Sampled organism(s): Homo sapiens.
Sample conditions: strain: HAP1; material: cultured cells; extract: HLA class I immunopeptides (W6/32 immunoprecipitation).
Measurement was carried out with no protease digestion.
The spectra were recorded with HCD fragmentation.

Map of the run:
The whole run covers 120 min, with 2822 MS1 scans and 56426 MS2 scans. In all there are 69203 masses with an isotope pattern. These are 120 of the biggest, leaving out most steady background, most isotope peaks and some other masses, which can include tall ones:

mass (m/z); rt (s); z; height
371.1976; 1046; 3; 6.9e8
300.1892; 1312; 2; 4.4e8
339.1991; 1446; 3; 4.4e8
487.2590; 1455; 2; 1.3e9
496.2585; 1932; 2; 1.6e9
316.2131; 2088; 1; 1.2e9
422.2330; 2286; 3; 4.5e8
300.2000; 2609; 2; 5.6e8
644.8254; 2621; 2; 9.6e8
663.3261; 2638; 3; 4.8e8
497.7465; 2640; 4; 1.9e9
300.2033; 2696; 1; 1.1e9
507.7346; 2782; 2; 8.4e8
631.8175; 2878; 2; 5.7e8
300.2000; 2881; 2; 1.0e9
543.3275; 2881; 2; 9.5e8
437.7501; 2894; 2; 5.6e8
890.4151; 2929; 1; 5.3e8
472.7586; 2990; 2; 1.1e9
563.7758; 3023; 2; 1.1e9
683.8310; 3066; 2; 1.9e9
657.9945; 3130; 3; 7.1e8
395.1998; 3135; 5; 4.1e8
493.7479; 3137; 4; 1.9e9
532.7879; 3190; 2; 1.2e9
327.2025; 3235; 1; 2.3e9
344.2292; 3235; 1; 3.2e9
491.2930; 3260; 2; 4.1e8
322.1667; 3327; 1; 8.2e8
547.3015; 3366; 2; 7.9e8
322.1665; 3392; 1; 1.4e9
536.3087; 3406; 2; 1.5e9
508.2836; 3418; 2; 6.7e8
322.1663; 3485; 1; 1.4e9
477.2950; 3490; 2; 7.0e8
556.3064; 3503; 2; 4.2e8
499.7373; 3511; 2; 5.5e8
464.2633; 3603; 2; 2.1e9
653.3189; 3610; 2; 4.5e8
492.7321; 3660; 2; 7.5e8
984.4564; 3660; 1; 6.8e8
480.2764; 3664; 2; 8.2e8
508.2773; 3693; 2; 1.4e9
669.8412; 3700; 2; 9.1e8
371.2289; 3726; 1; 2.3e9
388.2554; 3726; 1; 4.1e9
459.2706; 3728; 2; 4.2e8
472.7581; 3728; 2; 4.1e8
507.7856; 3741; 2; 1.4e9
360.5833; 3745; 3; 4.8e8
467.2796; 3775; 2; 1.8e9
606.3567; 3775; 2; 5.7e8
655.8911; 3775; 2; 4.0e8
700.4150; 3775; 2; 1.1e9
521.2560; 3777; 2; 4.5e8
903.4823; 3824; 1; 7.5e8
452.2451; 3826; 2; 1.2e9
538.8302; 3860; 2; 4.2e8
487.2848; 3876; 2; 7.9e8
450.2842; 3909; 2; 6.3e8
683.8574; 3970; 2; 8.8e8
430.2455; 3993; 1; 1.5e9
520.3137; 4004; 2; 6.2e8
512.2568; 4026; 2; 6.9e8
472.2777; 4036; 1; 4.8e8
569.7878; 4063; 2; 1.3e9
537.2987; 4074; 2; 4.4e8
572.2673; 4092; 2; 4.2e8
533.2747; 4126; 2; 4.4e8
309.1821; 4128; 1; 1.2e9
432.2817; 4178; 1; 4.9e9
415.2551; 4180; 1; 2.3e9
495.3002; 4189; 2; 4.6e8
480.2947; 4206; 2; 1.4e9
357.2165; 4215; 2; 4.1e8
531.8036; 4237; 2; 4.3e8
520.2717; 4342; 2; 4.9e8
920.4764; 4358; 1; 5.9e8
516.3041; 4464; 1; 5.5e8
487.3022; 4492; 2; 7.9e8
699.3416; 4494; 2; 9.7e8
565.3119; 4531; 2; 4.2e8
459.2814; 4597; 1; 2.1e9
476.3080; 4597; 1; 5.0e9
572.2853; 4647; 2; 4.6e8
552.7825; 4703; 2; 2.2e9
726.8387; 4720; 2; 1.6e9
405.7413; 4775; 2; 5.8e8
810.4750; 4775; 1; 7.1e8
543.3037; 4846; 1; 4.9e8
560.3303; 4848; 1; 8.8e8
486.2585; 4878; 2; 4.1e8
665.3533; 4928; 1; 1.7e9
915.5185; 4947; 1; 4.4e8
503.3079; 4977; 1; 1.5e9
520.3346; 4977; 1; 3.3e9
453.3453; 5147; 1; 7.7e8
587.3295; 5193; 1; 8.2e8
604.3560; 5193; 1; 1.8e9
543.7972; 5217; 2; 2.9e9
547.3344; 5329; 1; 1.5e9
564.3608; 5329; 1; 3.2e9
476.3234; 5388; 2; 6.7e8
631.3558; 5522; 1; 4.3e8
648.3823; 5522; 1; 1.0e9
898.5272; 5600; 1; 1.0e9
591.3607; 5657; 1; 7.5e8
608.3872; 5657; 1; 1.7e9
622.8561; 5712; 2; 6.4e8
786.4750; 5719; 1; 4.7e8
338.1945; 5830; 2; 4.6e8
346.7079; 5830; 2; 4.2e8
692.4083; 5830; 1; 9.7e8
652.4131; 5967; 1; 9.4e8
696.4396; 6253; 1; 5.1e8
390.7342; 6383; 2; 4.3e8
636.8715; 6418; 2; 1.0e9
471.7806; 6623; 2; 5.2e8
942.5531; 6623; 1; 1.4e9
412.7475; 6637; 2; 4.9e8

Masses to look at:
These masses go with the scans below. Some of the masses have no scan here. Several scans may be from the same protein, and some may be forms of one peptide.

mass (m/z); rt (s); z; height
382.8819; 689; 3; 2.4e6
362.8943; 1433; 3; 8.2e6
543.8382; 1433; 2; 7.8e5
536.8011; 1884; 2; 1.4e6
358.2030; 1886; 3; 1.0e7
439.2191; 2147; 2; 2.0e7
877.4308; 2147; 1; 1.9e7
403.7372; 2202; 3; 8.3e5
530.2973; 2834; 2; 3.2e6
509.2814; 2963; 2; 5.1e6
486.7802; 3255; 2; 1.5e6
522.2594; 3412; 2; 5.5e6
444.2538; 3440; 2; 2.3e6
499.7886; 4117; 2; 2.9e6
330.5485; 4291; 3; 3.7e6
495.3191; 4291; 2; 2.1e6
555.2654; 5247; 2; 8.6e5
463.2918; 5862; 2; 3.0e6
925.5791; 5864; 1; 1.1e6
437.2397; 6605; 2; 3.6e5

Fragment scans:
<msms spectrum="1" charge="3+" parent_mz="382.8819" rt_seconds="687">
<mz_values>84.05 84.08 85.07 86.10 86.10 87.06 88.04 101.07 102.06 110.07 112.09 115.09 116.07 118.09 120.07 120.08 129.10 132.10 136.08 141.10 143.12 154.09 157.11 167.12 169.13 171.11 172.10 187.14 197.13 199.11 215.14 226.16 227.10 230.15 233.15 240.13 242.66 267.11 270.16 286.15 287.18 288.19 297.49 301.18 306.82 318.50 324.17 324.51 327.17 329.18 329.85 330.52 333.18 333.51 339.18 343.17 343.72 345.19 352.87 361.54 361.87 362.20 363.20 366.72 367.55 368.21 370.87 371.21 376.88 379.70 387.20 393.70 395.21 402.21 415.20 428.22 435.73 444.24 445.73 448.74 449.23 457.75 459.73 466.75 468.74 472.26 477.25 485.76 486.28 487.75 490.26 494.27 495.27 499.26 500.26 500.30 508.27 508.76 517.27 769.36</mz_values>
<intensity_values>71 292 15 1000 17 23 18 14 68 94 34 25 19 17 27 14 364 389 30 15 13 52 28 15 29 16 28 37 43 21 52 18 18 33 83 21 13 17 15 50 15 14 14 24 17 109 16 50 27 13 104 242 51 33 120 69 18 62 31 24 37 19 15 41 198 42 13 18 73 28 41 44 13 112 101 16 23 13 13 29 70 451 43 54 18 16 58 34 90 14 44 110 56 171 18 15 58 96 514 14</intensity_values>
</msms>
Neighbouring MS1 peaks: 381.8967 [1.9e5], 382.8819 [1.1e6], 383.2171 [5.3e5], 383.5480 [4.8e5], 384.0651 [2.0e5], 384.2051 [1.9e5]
First choice: REENRTKTL
Reliability: 99%
From: CTTNBP2 N-terminal-like protein (CTTNBP2NL, Q9P2B4)
Interpreted peaks: 132.10 is y1 +L, 233.15 is y2 +T, 366.72 is y6^2, 286.15 is b2 +RE, 415.20 is b3 +E, 343.17 is b5^2 +NR, 393.70 is b6^2 +T, 457.75 is b7^2 +K, 508.27 is b8^2 +T, 215.14 is y2-18, 769.36 is b6-17, 448.74 is b7-18^2, 449.23 is b7-17^2, 499.26 is b8-18^2, 387.20 is a3, 376.88 is precursor-18^3, 84.05 is imm. E-18, 84.08 is imm. K-17, 86.10 is imm. L/I, 87.06 is imm. N, 102.06 is imm. E, 112.09 is imm. R-17

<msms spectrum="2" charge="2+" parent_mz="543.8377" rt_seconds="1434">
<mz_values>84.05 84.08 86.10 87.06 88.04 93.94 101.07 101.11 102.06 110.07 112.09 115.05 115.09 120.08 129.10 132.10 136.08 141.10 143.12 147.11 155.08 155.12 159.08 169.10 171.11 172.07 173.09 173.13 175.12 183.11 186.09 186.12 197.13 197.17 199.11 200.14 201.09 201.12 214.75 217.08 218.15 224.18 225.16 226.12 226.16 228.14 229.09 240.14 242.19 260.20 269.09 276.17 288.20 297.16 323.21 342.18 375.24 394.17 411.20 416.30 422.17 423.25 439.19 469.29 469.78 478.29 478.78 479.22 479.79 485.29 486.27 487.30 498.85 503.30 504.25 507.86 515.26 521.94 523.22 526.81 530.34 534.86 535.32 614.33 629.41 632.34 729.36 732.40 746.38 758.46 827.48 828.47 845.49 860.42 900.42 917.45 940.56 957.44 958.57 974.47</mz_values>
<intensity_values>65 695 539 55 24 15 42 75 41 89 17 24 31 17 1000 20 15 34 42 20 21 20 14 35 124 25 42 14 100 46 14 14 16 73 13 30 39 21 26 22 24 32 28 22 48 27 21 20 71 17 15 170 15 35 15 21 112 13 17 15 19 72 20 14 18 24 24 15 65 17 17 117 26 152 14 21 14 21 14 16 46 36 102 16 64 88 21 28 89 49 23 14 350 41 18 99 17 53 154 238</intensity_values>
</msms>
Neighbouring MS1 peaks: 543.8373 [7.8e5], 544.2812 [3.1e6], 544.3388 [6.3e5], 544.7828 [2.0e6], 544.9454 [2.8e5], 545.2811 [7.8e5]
First choice: KLSEVNKRL
Reliability: 99%
From: NFATC2-interacting protein (NFATC2IP, Q8NCF5)
Interpreted peaks: 132.10 is y1 +L, 288.20 is y2 +R, 416.30 is y3 +K, 530.34 is y4 +N, 629.41 is y5 +V, 758.46 is y6 +E, 845.49 is y7 +S, 423.25 is y7^2, 958.57 is y8 +L, 479.79 is y8^2, 242.19 is b2 +KL, 478.29 is b8^2, 827.48 is y7-18, 828.47 is y7-17, 940.56 is y8-18, 224.18 is b2-18, 225.16 is b2-17, 469.29 is b8-18^2, 469.78 is b8-17^2, 101.11 is a1, 535.32 is precursor-17^2, 84.05 is imm. E-18, 84.08 is imm. K-17, 86.10 is imm. L/I, 87.06 is imm. N, 102.06 is imm. E, 112.09 is imm. R-17

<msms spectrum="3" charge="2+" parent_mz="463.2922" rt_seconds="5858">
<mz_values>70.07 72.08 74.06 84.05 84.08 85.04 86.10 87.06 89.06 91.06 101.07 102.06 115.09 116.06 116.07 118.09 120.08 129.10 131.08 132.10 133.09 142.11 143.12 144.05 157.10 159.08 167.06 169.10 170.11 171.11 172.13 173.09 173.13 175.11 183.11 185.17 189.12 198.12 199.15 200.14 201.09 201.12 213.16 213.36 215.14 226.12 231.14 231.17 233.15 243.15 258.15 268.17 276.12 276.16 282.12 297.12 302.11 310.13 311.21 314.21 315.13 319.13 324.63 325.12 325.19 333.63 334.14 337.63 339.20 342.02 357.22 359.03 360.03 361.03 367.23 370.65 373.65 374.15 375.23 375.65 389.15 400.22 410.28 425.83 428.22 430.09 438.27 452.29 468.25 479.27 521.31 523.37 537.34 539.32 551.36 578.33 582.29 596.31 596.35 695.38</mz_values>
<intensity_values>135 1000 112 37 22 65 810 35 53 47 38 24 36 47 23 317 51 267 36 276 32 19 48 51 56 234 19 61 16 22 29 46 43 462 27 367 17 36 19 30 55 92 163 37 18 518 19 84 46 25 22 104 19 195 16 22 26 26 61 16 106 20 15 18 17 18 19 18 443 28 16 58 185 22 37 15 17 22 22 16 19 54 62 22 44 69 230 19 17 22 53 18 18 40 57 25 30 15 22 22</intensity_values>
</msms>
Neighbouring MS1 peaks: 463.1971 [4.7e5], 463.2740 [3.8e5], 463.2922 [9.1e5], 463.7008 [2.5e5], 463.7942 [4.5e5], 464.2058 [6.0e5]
First choice: VLPQIVTGV
Reliability: 99%
From: Multidrug and toxin extrusion protein 1 (SLC47A1, Q96FL8)
Interpreted peaks: 118.09 is y1 +V, 175.11 is y2 +G, 276.16 is y3 +T, 375.23 is y4 +V, 213.16 is b2 +VL, 438.27 is b4 +PQ, 551.36 is b5 +I, 157.10 is y2-18, 258.15 is y3-18, 357.22 is y4-18, 185.17 is a2, 410.28 is a4, 523.37 is a5, 131.08 is TG-28 internal, 159.08 is TG internal, 173.13 is VT-28 internal, 183.11 is VT-18 internal, 198.12 is PQ-28 internal, 201.12 is VT internal, 226.12 is PQ internal, 314.21 is IVT internal, 339.20 is LPQ internal, 452.29 is LPQI internal, 539.32 is PQIVT internal, 70.07 is imm. P, 72.08 is imm. V, 74.06 is imm. T, 84.05 is imm. Q-17, 86.10 is imm. L/I, 101.07 is imm. Q

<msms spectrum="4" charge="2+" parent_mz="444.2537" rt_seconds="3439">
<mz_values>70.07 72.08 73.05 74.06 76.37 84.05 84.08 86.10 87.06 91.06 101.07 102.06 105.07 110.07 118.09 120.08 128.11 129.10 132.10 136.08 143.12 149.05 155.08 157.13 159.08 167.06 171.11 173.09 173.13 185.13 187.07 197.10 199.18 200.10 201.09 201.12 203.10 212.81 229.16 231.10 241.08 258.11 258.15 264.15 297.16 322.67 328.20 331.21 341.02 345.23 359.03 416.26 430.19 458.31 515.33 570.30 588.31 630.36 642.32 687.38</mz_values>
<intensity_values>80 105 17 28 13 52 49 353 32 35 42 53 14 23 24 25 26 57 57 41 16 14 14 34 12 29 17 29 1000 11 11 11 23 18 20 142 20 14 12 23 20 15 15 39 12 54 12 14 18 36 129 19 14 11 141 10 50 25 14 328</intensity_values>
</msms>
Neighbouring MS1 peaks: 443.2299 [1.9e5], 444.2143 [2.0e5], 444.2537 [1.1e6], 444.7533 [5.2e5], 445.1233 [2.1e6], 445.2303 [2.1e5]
First choice: SIGDGIARV
Reliability: 99%
From: ATP synthase F(1) complex subunit alpha, mitochondrial (ATP5F1A, P25705)
Interpreted peaks: 118.09 is y1 +V, 345.23 is y3 +AR, 458.31 is y4 +I, 515.33 is y5 +G, 630.36 is y6 +D, 687.38 is y7 +G, 201.12 is b2 +SI, 258.15 is b3 +G, 430.19 is b5 +DG, 328.20 is y3-17, 173.13 is a2, 143.12 is IG-28 internal, 157.13 is IA-28 internal, 171.11 is IG internal, 185.13 is IA internal, 72.08 is imm. V, 86.10 is imm. L/I

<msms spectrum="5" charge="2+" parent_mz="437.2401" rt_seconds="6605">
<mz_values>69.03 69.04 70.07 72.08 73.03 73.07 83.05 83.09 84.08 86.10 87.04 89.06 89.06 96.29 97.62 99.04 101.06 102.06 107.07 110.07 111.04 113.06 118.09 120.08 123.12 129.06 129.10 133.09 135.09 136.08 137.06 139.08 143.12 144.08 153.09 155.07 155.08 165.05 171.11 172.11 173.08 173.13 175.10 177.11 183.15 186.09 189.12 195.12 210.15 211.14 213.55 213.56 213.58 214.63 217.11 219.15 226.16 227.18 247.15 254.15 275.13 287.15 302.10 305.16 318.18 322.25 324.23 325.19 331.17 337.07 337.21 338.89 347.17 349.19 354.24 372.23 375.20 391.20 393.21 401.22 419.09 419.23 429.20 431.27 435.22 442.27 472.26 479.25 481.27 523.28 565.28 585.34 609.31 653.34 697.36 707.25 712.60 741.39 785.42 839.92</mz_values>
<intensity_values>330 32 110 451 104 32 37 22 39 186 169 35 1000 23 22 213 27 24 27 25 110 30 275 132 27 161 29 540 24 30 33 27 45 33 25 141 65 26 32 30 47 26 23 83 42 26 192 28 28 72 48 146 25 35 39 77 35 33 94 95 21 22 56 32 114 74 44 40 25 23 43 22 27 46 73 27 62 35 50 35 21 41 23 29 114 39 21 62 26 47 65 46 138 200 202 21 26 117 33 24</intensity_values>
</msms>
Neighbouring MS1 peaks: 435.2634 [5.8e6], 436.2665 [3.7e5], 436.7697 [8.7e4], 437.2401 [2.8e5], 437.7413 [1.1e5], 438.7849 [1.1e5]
First choice: unknown

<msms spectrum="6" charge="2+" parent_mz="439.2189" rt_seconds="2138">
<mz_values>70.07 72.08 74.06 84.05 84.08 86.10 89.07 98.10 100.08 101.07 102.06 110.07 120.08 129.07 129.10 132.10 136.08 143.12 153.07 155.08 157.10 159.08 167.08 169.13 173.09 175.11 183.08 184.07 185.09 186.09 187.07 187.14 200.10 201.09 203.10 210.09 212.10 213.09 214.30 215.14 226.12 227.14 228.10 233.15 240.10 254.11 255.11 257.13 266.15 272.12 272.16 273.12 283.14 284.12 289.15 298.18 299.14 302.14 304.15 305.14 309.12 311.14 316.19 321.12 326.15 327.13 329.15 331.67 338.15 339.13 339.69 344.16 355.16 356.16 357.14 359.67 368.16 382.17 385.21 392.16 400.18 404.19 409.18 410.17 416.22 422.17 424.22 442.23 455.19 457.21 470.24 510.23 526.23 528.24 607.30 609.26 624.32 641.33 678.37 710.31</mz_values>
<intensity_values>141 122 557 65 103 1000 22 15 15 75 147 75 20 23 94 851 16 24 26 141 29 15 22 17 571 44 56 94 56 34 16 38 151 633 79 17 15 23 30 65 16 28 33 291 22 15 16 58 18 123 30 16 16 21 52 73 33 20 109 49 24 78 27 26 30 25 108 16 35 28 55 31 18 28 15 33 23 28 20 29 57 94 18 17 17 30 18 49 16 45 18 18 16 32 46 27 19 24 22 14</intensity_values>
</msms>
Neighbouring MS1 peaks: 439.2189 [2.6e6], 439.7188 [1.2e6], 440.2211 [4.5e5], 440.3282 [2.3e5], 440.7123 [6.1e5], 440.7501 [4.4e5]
First choice: AEAQGSTTL
Reliability: 99%
From: Nuclear pore membrane glycoprotein 210 (NUP210, Q8TEM1)
Interpreted peaks: 132.10 is y1 +L, 233.15 is y2 +T, 201.09 is b2 +AE, 272.12 is b3 +A, 400.18 is b4 +Q, 457.21 is b5 +G, 215.14 is y2-18, 316.19 is y3-18, 183.08 is b2-18, 254.11 is b3-18, 382.17 is b4-18, 526.23 is b6-18, 173.09 is a2, 175.11 is TT-28 internal, 185.09 is TT-18 internal, 186.09 is QG internal, 200.10 is AQ internal, 203.10 is TT internal, 255.11 is QGS-18 internal, 257.13 is AQG internal, 273.12 is QGS internal, 311.14 is EAQ-18 internal, 329.15 is EAQ internal, 344.16 is AQGS internal, 74.06 is imm. T, 84.05 is imm. E-18, 86.10 is imm. L/I, 101.07 is imm. Q, 102.06 is imm. E

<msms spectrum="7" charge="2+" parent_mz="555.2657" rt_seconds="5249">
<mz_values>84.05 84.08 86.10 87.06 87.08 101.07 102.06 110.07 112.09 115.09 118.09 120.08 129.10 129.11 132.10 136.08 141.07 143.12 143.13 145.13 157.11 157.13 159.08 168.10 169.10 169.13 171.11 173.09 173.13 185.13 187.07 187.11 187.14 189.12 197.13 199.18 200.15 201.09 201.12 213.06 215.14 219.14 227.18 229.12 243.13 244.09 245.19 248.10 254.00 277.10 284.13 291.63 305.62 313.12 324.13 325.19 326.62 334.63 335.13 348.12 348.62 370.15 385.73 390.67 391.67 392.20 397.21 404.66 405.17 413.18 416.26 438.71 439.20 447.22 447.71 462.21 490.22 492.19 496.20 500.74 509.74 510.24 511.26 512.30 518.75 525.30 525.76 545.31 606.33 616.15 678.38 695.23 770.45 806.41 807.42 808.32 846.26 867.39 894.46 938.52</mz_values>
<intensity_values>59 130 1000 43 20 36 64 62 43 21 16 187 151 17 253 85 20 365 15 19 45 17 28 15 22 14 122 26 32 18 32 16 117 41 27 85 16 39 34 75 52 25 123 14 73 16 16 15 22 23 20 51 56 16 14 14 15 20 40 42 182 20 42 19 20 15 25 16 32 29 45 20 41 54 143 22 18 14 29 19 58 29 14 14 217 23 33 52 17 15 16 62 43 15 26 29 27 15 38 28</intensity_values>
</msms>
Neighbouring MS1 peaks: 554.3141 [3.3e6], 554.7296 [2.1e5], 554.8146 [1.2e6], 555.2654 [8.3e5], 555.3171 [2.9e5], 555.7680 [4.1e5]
First choice: not identified

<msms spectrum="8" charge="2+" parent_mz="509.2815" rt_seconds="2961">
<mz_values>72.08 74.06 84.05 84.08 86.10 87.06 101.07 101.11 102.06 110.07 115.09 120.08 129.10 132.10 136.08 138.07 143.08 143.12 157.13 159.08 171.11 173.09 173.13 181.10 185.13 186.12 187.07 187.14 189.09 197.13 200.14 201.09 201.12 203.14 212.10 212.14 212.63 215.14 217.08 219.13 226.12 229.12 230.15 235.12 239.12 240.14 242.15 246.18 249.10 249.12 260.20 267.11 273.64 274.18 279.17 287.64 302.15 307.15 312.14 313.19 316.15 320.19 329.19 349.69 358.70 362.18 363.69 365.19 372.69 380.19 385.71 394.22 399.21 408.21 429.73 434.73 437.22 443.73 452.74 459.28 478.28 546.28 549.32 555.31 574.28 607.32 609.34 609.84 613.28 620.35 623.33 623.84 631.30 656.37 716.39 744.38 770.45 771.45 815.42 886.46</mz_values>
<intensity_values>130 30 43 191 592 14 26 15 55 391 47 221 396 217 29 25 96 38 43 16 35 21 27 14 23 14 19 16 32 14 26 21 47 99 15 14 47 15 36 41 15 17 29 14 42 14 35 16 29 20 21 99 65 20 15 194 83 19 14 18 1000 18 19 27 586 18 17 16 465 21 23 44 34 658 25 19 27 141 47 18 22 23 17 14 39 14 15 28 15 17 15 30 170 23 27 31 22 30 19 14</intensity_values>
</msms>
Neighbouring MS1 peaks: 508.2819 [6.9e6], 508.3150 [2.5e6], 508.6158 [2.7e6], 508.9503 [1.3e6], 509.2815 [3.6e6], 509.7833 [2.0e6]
First choice: HEIGHGIAAI
Reliability: 99%
From: Membrane-bound transcription factor site-2 protease (MBTPS2, O43462)
Interpreted peaks: 132.10 is y1 +I, 203.14 is y2 +A, 274.18 is y3 +A, 267.11 is b2 +HE, 380.19 is b3 +I, 437.22 is b4 +G, 574.28 is b5 +H, 287.64 is b5^2, 631.30 is b6 +G, 316.15 is b6^2, 744.38 is b7 +I, 372.69 is b7^2, 815.42 is b8 +A, 408.21 is b8^2, 886.46 is b9 +A, 443.73 is b9^2, 185.13 is y2-18, 249.10 is b2-18, 362.18 is b3-18, 613.28 is b6-18, 307.15 is b6-18^2, 363.69 is b7-18^2, 399.21 is b8-18^2, 434.73 is b9-18^2, 239.12 is a2, 546.28 is a5, 716.39 is a7, 115.09 is AA-28 internal, 143.08 is AA internal, 143.12 is IG-28 internal, 171.11 is IG internal, 242.15 is GIA internal, 313.19 is GIAA internal, 365.19 is IGHG internal, 84.05 is imm. E-18, 86.10 is imm. L/I, 102.06 is imm. E, 110.07 is imm. H

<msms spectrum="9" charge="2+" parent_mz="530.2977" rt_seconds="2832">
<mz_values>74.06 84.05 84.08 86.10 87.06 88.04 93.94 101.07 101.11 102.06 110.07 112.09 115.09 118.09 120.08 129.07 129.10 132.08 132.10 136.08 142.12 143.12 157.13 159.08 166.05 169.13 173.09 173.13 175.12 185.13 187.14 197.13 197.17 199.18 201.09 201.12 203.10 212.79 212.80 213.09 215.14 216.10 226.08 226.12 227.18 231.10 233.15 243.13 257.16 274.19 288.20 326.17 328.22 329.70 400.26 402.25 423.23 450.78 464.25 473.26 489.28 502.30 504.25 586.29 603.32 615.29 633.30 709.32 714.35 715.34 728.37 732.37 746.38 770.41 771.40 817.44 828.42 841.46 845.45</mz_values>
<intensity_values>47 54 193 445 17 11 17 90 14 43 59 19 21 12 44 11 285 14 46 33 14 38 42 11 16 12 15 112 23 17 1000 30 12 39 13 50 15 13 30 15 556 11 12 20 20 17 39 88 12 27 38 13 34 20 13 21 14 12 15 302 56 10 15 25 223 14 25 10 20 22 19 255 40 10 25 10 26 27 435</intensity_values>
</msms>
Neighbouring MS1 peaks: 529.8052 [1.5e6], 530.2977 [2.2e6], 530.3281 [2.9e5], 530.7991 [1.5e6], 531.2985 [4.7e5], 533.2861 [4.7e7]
First choice: TLLENSQRV
Reliability: 99%
From: Spermatogenesis-associated protein 20 (SPATA20, Q8TB22)
Interpreted peaks: 118.09 is y1 +V, 274.19 is y2 +R, 402.25 is y3 +Q, 489.28 is y4 +S, 603.32 is y5 +N, 732.37 is y6 +E, 845.45 is y7 +L, 423.23 is y7^2, 215.14 is b2 +TL, 328.22 is b3 +L, 257.16 is y2-17, 586.29 is y5-17, 714.35 is y6-18, 715.34 is y6-17, 828.42 is y7-17, 197.13 is b2-18, 74.06 is a1, 187.14 is a2, 199.18 is LL-28 internal, 216.10 is SQ internal, 227.18 is LL internal, 243.13 is LE internal, 84.05 is imm. E-18, 86.10 is imm. L/I, 87.06 is imm. N, 101.07 is imm. Q, 102.06 is imm. E, 112.09 is imm. R-17

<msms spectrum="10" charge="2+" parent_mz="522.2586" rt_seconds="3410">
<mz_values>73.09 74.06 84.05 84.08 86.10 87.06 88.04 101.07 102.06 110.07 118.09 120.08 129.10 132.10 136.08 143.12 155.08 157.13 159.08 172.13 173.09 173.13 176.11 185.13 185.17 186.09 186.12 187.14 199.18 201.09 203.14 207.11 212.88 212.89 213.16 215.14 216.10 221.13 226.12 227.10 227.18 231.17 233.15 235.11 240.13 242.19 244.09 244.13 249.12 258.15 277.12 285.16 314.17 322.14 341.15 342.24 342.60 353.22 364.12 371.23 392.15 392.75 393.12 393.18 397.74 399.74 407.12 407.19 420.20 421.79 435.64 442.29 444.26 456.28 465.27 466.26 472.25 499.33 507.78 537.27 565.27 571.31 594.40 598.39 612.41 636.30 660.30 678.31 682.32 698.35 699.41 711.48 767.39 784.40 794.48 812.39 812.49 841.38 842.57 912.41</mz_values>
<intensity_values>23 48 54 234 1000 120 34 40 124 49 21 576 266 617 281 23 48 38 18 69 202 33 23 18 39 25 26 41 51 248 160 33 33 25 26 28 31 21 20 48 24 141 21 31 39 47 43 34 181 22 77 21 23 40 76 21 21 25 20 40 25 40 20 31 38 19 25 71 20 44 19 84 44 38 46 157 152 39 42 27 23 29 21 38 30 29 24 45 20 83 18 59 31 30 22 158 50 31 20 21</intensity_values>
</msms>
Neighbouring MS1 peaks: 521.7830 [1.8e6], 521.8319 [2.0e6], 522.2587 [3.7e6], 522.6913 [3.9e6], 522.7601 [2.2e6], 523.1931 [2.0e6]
First choice: FEDKSAYAL
Reliability: 98%
From: Inosine triphosphate pyrophosphatase (ITPA, Q9BY32)
Interpreted peaks: 132.10 is y1 +L, 203.14 is y2 +A, 767.39 is y7, 277.12 is b2 +FE, 392.15 is b3 +D, 678.31 is b6 +KSA, 841.38 is b7 +Y, 912.41 is b8 +A, 185.13 is y2-18, 660.30 is b6-18, 249.12 is a2, 159.08 is SA internal, 207.11 is AY-28 internal, 235.11 is AY internal, 244.13 is DK internal, 322.14 is SAY internal, 393.18 is SAYA internal, 84.05 is imm. E-18, 84.08 is imm. K-17, 86.10 is imm. L/I, 88.04 is imm. D, 102.06 is imm. E, 120.08 is imm. F, 136.08 is imm. Y
Further peaks fit a co-eluting peptide: AELKEKIVL, 2+, precursor 521.83. Ions: 201.09 is b2, 231.17 is y2, 314.17 is b3, 571.31 is b5, 699.41 is b6, 812.49 is b7, 842.57 is y7

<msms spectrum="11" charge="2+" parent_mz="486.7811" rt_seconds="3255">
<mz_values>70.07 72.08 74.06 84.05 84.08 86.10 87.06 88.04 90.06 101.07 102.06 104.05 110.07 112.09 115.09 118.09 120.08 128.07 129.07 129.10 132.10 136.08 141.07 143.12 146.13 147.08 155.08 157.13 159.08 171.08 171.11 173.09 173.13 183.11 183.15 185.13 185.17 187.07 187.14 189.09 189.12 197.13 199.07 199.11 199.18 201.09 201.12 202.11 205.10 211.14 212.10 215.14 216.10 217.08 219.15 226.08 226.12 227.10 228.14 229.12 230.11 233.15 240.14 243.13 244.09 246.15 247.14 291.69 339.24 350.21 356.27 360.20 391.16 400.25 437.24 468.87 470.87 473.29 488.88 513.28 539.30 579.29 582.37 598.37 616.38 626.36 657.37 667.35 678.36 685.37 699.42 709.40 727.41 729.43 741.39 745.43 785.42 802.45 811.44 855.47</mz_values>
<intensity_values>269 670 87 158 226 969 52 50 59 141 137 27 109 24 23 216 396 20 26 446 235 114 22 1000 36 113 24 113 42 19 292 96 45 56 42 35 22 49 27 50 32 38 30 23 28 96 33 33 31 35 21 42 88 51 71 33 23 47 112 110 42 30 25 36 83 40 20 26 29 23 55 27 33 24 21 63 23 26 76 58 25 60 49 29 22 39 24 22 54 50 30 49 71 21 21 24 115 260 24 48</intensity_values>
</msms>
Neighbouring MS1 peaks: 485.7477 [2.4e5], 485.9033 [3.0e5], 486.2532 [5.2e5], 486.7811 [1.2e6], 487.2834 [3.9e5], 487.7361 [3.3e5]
First choice: GLGERITQV
Reliability: 99%
From: Gamma-aminobutyric acid receptor subunit alpha-5 (GABRA5, P31644)
Interpreted peaks: 118.09 is y1 +V, 246.15 is y2 +Q, 616.38 is y5 +RIT, 745.43 is y6 +E, 802.45 is y7 +G, 171.11 is b2 +GL, 228.14 is b3 +G, 513.28 is b5 +ER, 626.36 is b6 +I, 727.41 is b7 +T, 855.47 is b8 +Q, 229.12 is y2-17, 598.37 is y5-18, 785.42 is y7-17, 709.40 is b7-18, 143.12 is a2, 699.42 is a7, 159.08 is GE-28 internal, 187.07 is GE internal, 187.14 is IT-28 internal, 197.13 is IT-18 internal, 212.10 is TQ-18 internal, 215.14 is IT internal, 230.11 is TQ internal, 72.08 is imm. V, 74.06 is imm. T, 84.05 is imm. E-18, 86.10 is imm. L/I, 101.07 is imm. Q, 102.06 is imm. E, 112.09 is imm. R-17

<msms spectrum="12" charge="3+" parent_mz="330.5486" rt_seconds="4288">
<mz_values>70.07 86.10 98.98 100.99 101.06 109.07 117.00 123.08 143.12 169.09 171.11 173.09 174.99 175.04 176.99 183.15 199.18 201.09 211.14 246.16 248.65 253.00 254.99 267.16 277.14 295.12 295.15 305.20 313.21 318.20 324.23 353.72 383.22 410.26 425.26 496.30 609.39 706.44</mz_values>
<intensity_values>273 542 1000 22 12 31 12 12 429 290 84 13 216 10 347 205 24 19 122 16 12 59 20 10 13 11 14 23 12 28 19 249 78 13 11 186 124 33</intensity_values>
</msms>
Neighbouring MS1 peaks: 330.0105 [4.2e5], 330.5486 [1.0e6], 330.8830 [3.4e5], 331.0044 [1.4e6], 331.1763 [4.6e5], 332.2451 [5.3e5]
First choice: GLLPLLHRA
Reliability: 99%
From: Protein farnesyltransferase subunit beta (FNTB, P49356)
Interpreted peaks: 246.16 is y2 +RA, 383.22 is y3 +H, 496.30 is y4 +L, 248.65 is y4^2, 609.39 is y5 +L, 305.20 is y5^2, 706.44 is y6 +P, 353.72 is y6^2, 410.26 is y7^2 +L, 171.11 is b2 +GL, 143.12 is a2, 183.15 is LP-28 internal, 211.14 is LP internal, 324.23 is LLP internal, 70.07 is imm. P, 86.10 is imm. L/I

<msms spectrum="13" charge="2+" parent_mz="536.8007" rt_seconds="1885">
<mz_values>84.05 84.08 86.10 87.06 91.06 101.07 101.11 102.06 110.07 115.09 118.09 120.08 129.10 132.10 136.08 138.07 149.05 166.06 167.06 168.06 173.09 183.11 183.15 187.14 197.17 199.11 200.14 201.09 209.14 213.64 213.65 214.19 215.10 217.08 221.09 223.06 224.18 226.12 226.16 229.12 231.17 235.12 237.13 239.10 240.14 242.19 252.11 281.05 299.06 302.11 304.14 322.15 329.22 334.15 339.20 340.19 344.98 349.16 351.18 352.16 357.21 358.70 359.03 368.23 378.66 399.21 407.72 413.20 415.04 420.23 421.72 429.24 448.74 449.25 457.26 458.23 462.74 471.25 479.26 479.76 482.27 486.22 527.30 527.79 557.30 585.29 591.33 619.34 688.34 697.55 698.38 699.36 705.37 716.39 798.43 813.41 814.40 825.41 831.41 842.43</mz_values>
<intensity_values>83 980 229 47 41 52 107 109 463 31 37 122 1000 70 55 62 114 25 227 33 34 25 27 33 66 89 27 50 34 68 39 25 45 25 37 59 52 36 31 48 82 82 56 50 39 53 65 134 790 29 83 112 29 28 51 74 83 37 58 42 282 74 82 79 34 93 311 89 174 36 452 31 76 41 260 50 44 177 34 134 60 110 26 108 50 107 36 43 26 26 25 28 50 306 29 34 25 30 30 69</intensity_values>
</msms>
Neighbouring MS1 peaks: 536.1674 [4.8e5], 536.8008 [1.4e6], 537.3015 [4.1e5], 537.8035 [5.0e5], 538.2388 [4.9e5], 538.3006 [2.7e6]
First choice: KLDPHNHVL
Reliability: 99%
From: Stress-induced-phosphoprotein 1 (STIP1, P31948)
Interpreted peaks: 132.10 is y1 +L, 231.17 is y2 +V, 368.23 is y3 +H, 482.27 is y4 +N, 619.34 is y5 +H, 716.39 is y6 +P, 358.70 is y6^2, 831.41 is y7 +D, 242.19 is b2 +KL, 357.21 is b3 +D, 591.33 is b5 +PH, 705.37 is b6 +N, 842.43 is b7 +H, 421.72 is b7^2, 471.25 is b8^2 +V, 699.36 is y6-17, 813.41 is y7-18, 224.18 is b2-18, 339.20 is b3-18, 340.19 is b3-17, 688.34 is b6-17, 825.41 is b7-17, 413.20 is b7-17^2, 462.74 is b8-17^2, 101.11 is a1, 214.19 is a2, 329.22 is a3, 527.79 is precursor-18^2, 349.16 is PHN internal, 351.18 is NHV internal, 486.22 is PHNH internal, 585.29 is PHNHV internal, 84.08 is imm. K-17, 86.10 is imm. L/I, 87.06 is imm. N, 110.07 is imm. H

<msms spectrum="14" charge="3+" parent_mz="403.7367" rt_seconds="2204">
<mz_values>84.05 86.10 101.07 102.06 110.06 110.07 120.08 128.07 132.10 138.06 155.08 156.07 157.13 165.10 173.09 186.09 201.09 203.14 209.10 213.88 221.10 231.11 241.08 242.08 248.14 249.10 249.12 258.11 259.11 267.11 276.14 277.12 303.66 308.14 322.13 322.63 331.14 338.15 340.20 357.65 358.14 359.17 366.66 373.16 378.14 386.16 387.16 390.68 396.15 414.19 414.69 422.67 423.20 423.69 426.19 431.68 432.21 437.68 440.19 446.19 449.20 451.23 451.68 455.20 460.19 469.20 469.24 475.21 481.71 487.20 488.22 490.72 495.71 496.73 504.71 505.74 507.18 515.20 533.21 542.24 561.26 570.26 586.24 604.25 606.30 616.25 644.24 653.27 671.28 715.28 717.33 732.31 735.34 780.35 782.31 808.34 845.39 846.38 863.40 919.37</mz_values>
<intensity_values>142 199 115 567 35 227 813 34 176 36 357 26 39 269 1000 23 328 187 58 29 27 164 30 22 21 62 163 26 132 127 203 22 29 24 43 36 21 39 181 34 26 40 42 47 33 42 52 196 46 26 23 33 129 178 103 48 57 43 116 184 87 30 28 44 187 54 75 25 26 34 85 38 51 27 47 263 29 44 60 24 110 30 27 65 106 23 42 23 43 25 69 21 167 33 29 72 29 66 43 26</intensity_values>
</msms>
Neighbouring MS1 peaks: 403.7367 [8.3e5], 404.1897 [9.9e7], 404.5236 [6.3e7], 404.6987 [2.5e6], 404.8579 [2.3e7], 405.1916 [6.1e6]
First choice: no confident match
Part of the spectrum fits: AEFQEHEHAL, 3+, precursor 404.19. Ions: 132.10 is y1, 201.09 is b2, 203.14 is y2, 340.20 is y3, 469.24 is y4, 606.30 is y5, 735.34 is y6, 863.40 is y7

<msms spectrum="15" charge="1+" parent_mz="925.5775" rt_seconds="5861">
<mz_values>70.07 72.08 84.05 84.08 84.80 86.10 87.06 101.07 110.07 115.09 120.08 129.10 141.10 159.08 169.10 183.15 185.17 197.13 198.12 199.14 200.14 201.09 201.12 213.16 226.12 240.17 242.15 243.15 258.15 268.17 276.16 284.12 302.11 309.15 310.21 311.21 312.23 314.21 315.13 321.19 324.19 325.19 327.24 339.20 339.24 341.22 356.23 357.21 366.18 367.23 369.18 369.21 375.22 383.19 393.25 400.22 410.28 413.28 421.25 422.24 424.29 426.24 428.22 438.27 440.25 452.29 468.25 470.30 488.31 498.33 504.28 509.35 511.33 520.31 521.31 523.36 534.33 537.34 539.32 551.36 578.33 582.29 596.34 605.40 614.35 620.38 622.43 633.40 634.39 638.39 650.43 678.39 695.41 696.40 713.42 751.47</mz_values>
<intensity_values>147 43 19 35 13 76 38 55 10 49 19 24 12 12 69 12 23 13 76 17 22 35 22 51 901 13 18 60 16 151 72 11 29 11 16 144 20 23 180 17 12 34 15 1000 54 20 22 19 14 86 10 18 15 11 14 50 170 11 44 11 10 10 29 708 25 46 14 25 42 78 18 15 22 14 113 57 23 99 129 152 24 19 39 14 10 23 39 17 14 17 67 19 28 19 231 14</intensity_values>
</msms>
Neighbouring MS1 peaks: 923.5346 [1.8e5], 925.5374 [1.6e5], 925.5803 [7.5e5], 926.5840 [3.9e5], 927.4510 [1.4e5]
Same neutral mass as scan 3, in a different charge state and at about the same time. The peaks in common include scan 3's b2, b4, b5, y3 and y4.
First choice: VLPQIVTGV
Reliability: 99%
From: Multidrug and toxin extrusion protein 1 (SLC47A1, Q96FL8)
Interpreted peaks: 276.16 is y3 +TGV, 375.22 is y4 +V, 488.31 is y5 +I, 713.42 is y7 +PQ, 213.16 is b2 +VL, 310.21 is b3 +P, 438.27 is b4 +Q, 551.36 is b5 +I, 650.43 is b6 +V, 751.47 is b7 +T, 258.15 is y3-18, 357.21 is y4-18, 470.30 is y5-18, 695.41 is y7-18, 696.40 is y7-17, 421.25 is b4-17, 534.33 is b5-17, 633.40 is b6-17, 185.17 is a2, 410.28 is a4, 523.36 is a5, 622.43 is a6, 314.21 is IVT internal, 339.20 is LPQ internal, 341.22 is QIV internal, 452.29 is LPQI internal, 539.32 is PQIVT internal, 596.34 is PQIVTG internal, 70.07 is imm. P, 72.08 is imm. V, 84.05 is imm. Q-17, 86.10 is imm. L/I, 101.07 is imm. Q

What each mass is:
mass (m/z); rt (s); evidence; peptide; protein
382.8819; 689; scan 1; REENRTKTL; CTTNBP2NL
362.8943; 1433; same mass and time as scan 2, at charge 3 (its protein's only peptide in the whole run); KLSEVNKRL; NFATC2IP (rests on one peptide)
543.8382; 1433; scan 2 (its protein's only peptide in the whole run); KLSEVNKRL; NFATC2IP (rests on one peptide)
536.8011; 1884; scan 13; KLDPHNHVL; STIP1
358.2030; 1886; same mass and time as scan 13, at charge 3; KLDPHNHVL; STIP1
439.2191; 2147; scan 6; AEAQGSTTL; NUP210
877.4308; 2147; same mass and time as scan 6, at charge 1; AEAQGSTTL; NUP210
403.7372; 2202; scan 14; no label; -
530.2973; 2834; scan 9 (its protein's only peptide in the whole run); TLLENSQRV; SPATA20 (rests on one peptide)
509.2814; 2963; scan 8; HEIGHGIAAI; MBTPS2
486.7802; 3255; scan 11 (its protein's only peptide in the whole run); GLGERITQV; GABRA5 (rests on one peptide)
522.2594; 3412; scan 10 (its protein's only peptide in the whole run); FEDKSAYAL; ITPA (rests on one peptide)
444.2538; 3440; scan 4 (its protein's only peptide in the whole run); SIGDGIARV; ATP5F1A (rests on one peptide)
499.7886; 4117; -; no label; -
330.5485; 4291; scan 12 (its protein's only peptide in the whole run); GLLPLLHRA; FNTB (rests on one peptide)
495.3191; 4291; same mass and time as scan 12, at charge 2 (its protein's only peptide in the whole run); GLLPLLHRA; FNTB (rests on one peptide)
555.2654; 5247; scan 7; no label; -
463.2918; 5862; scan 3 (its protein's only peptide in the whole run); VLPQIVTGV; SLC47A1 (rests on one peptide)
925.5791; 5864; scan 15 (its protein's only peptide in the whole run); VLPQIVTGV; SLC47A1 (rests on one peptide)
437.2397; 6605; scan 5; no label; -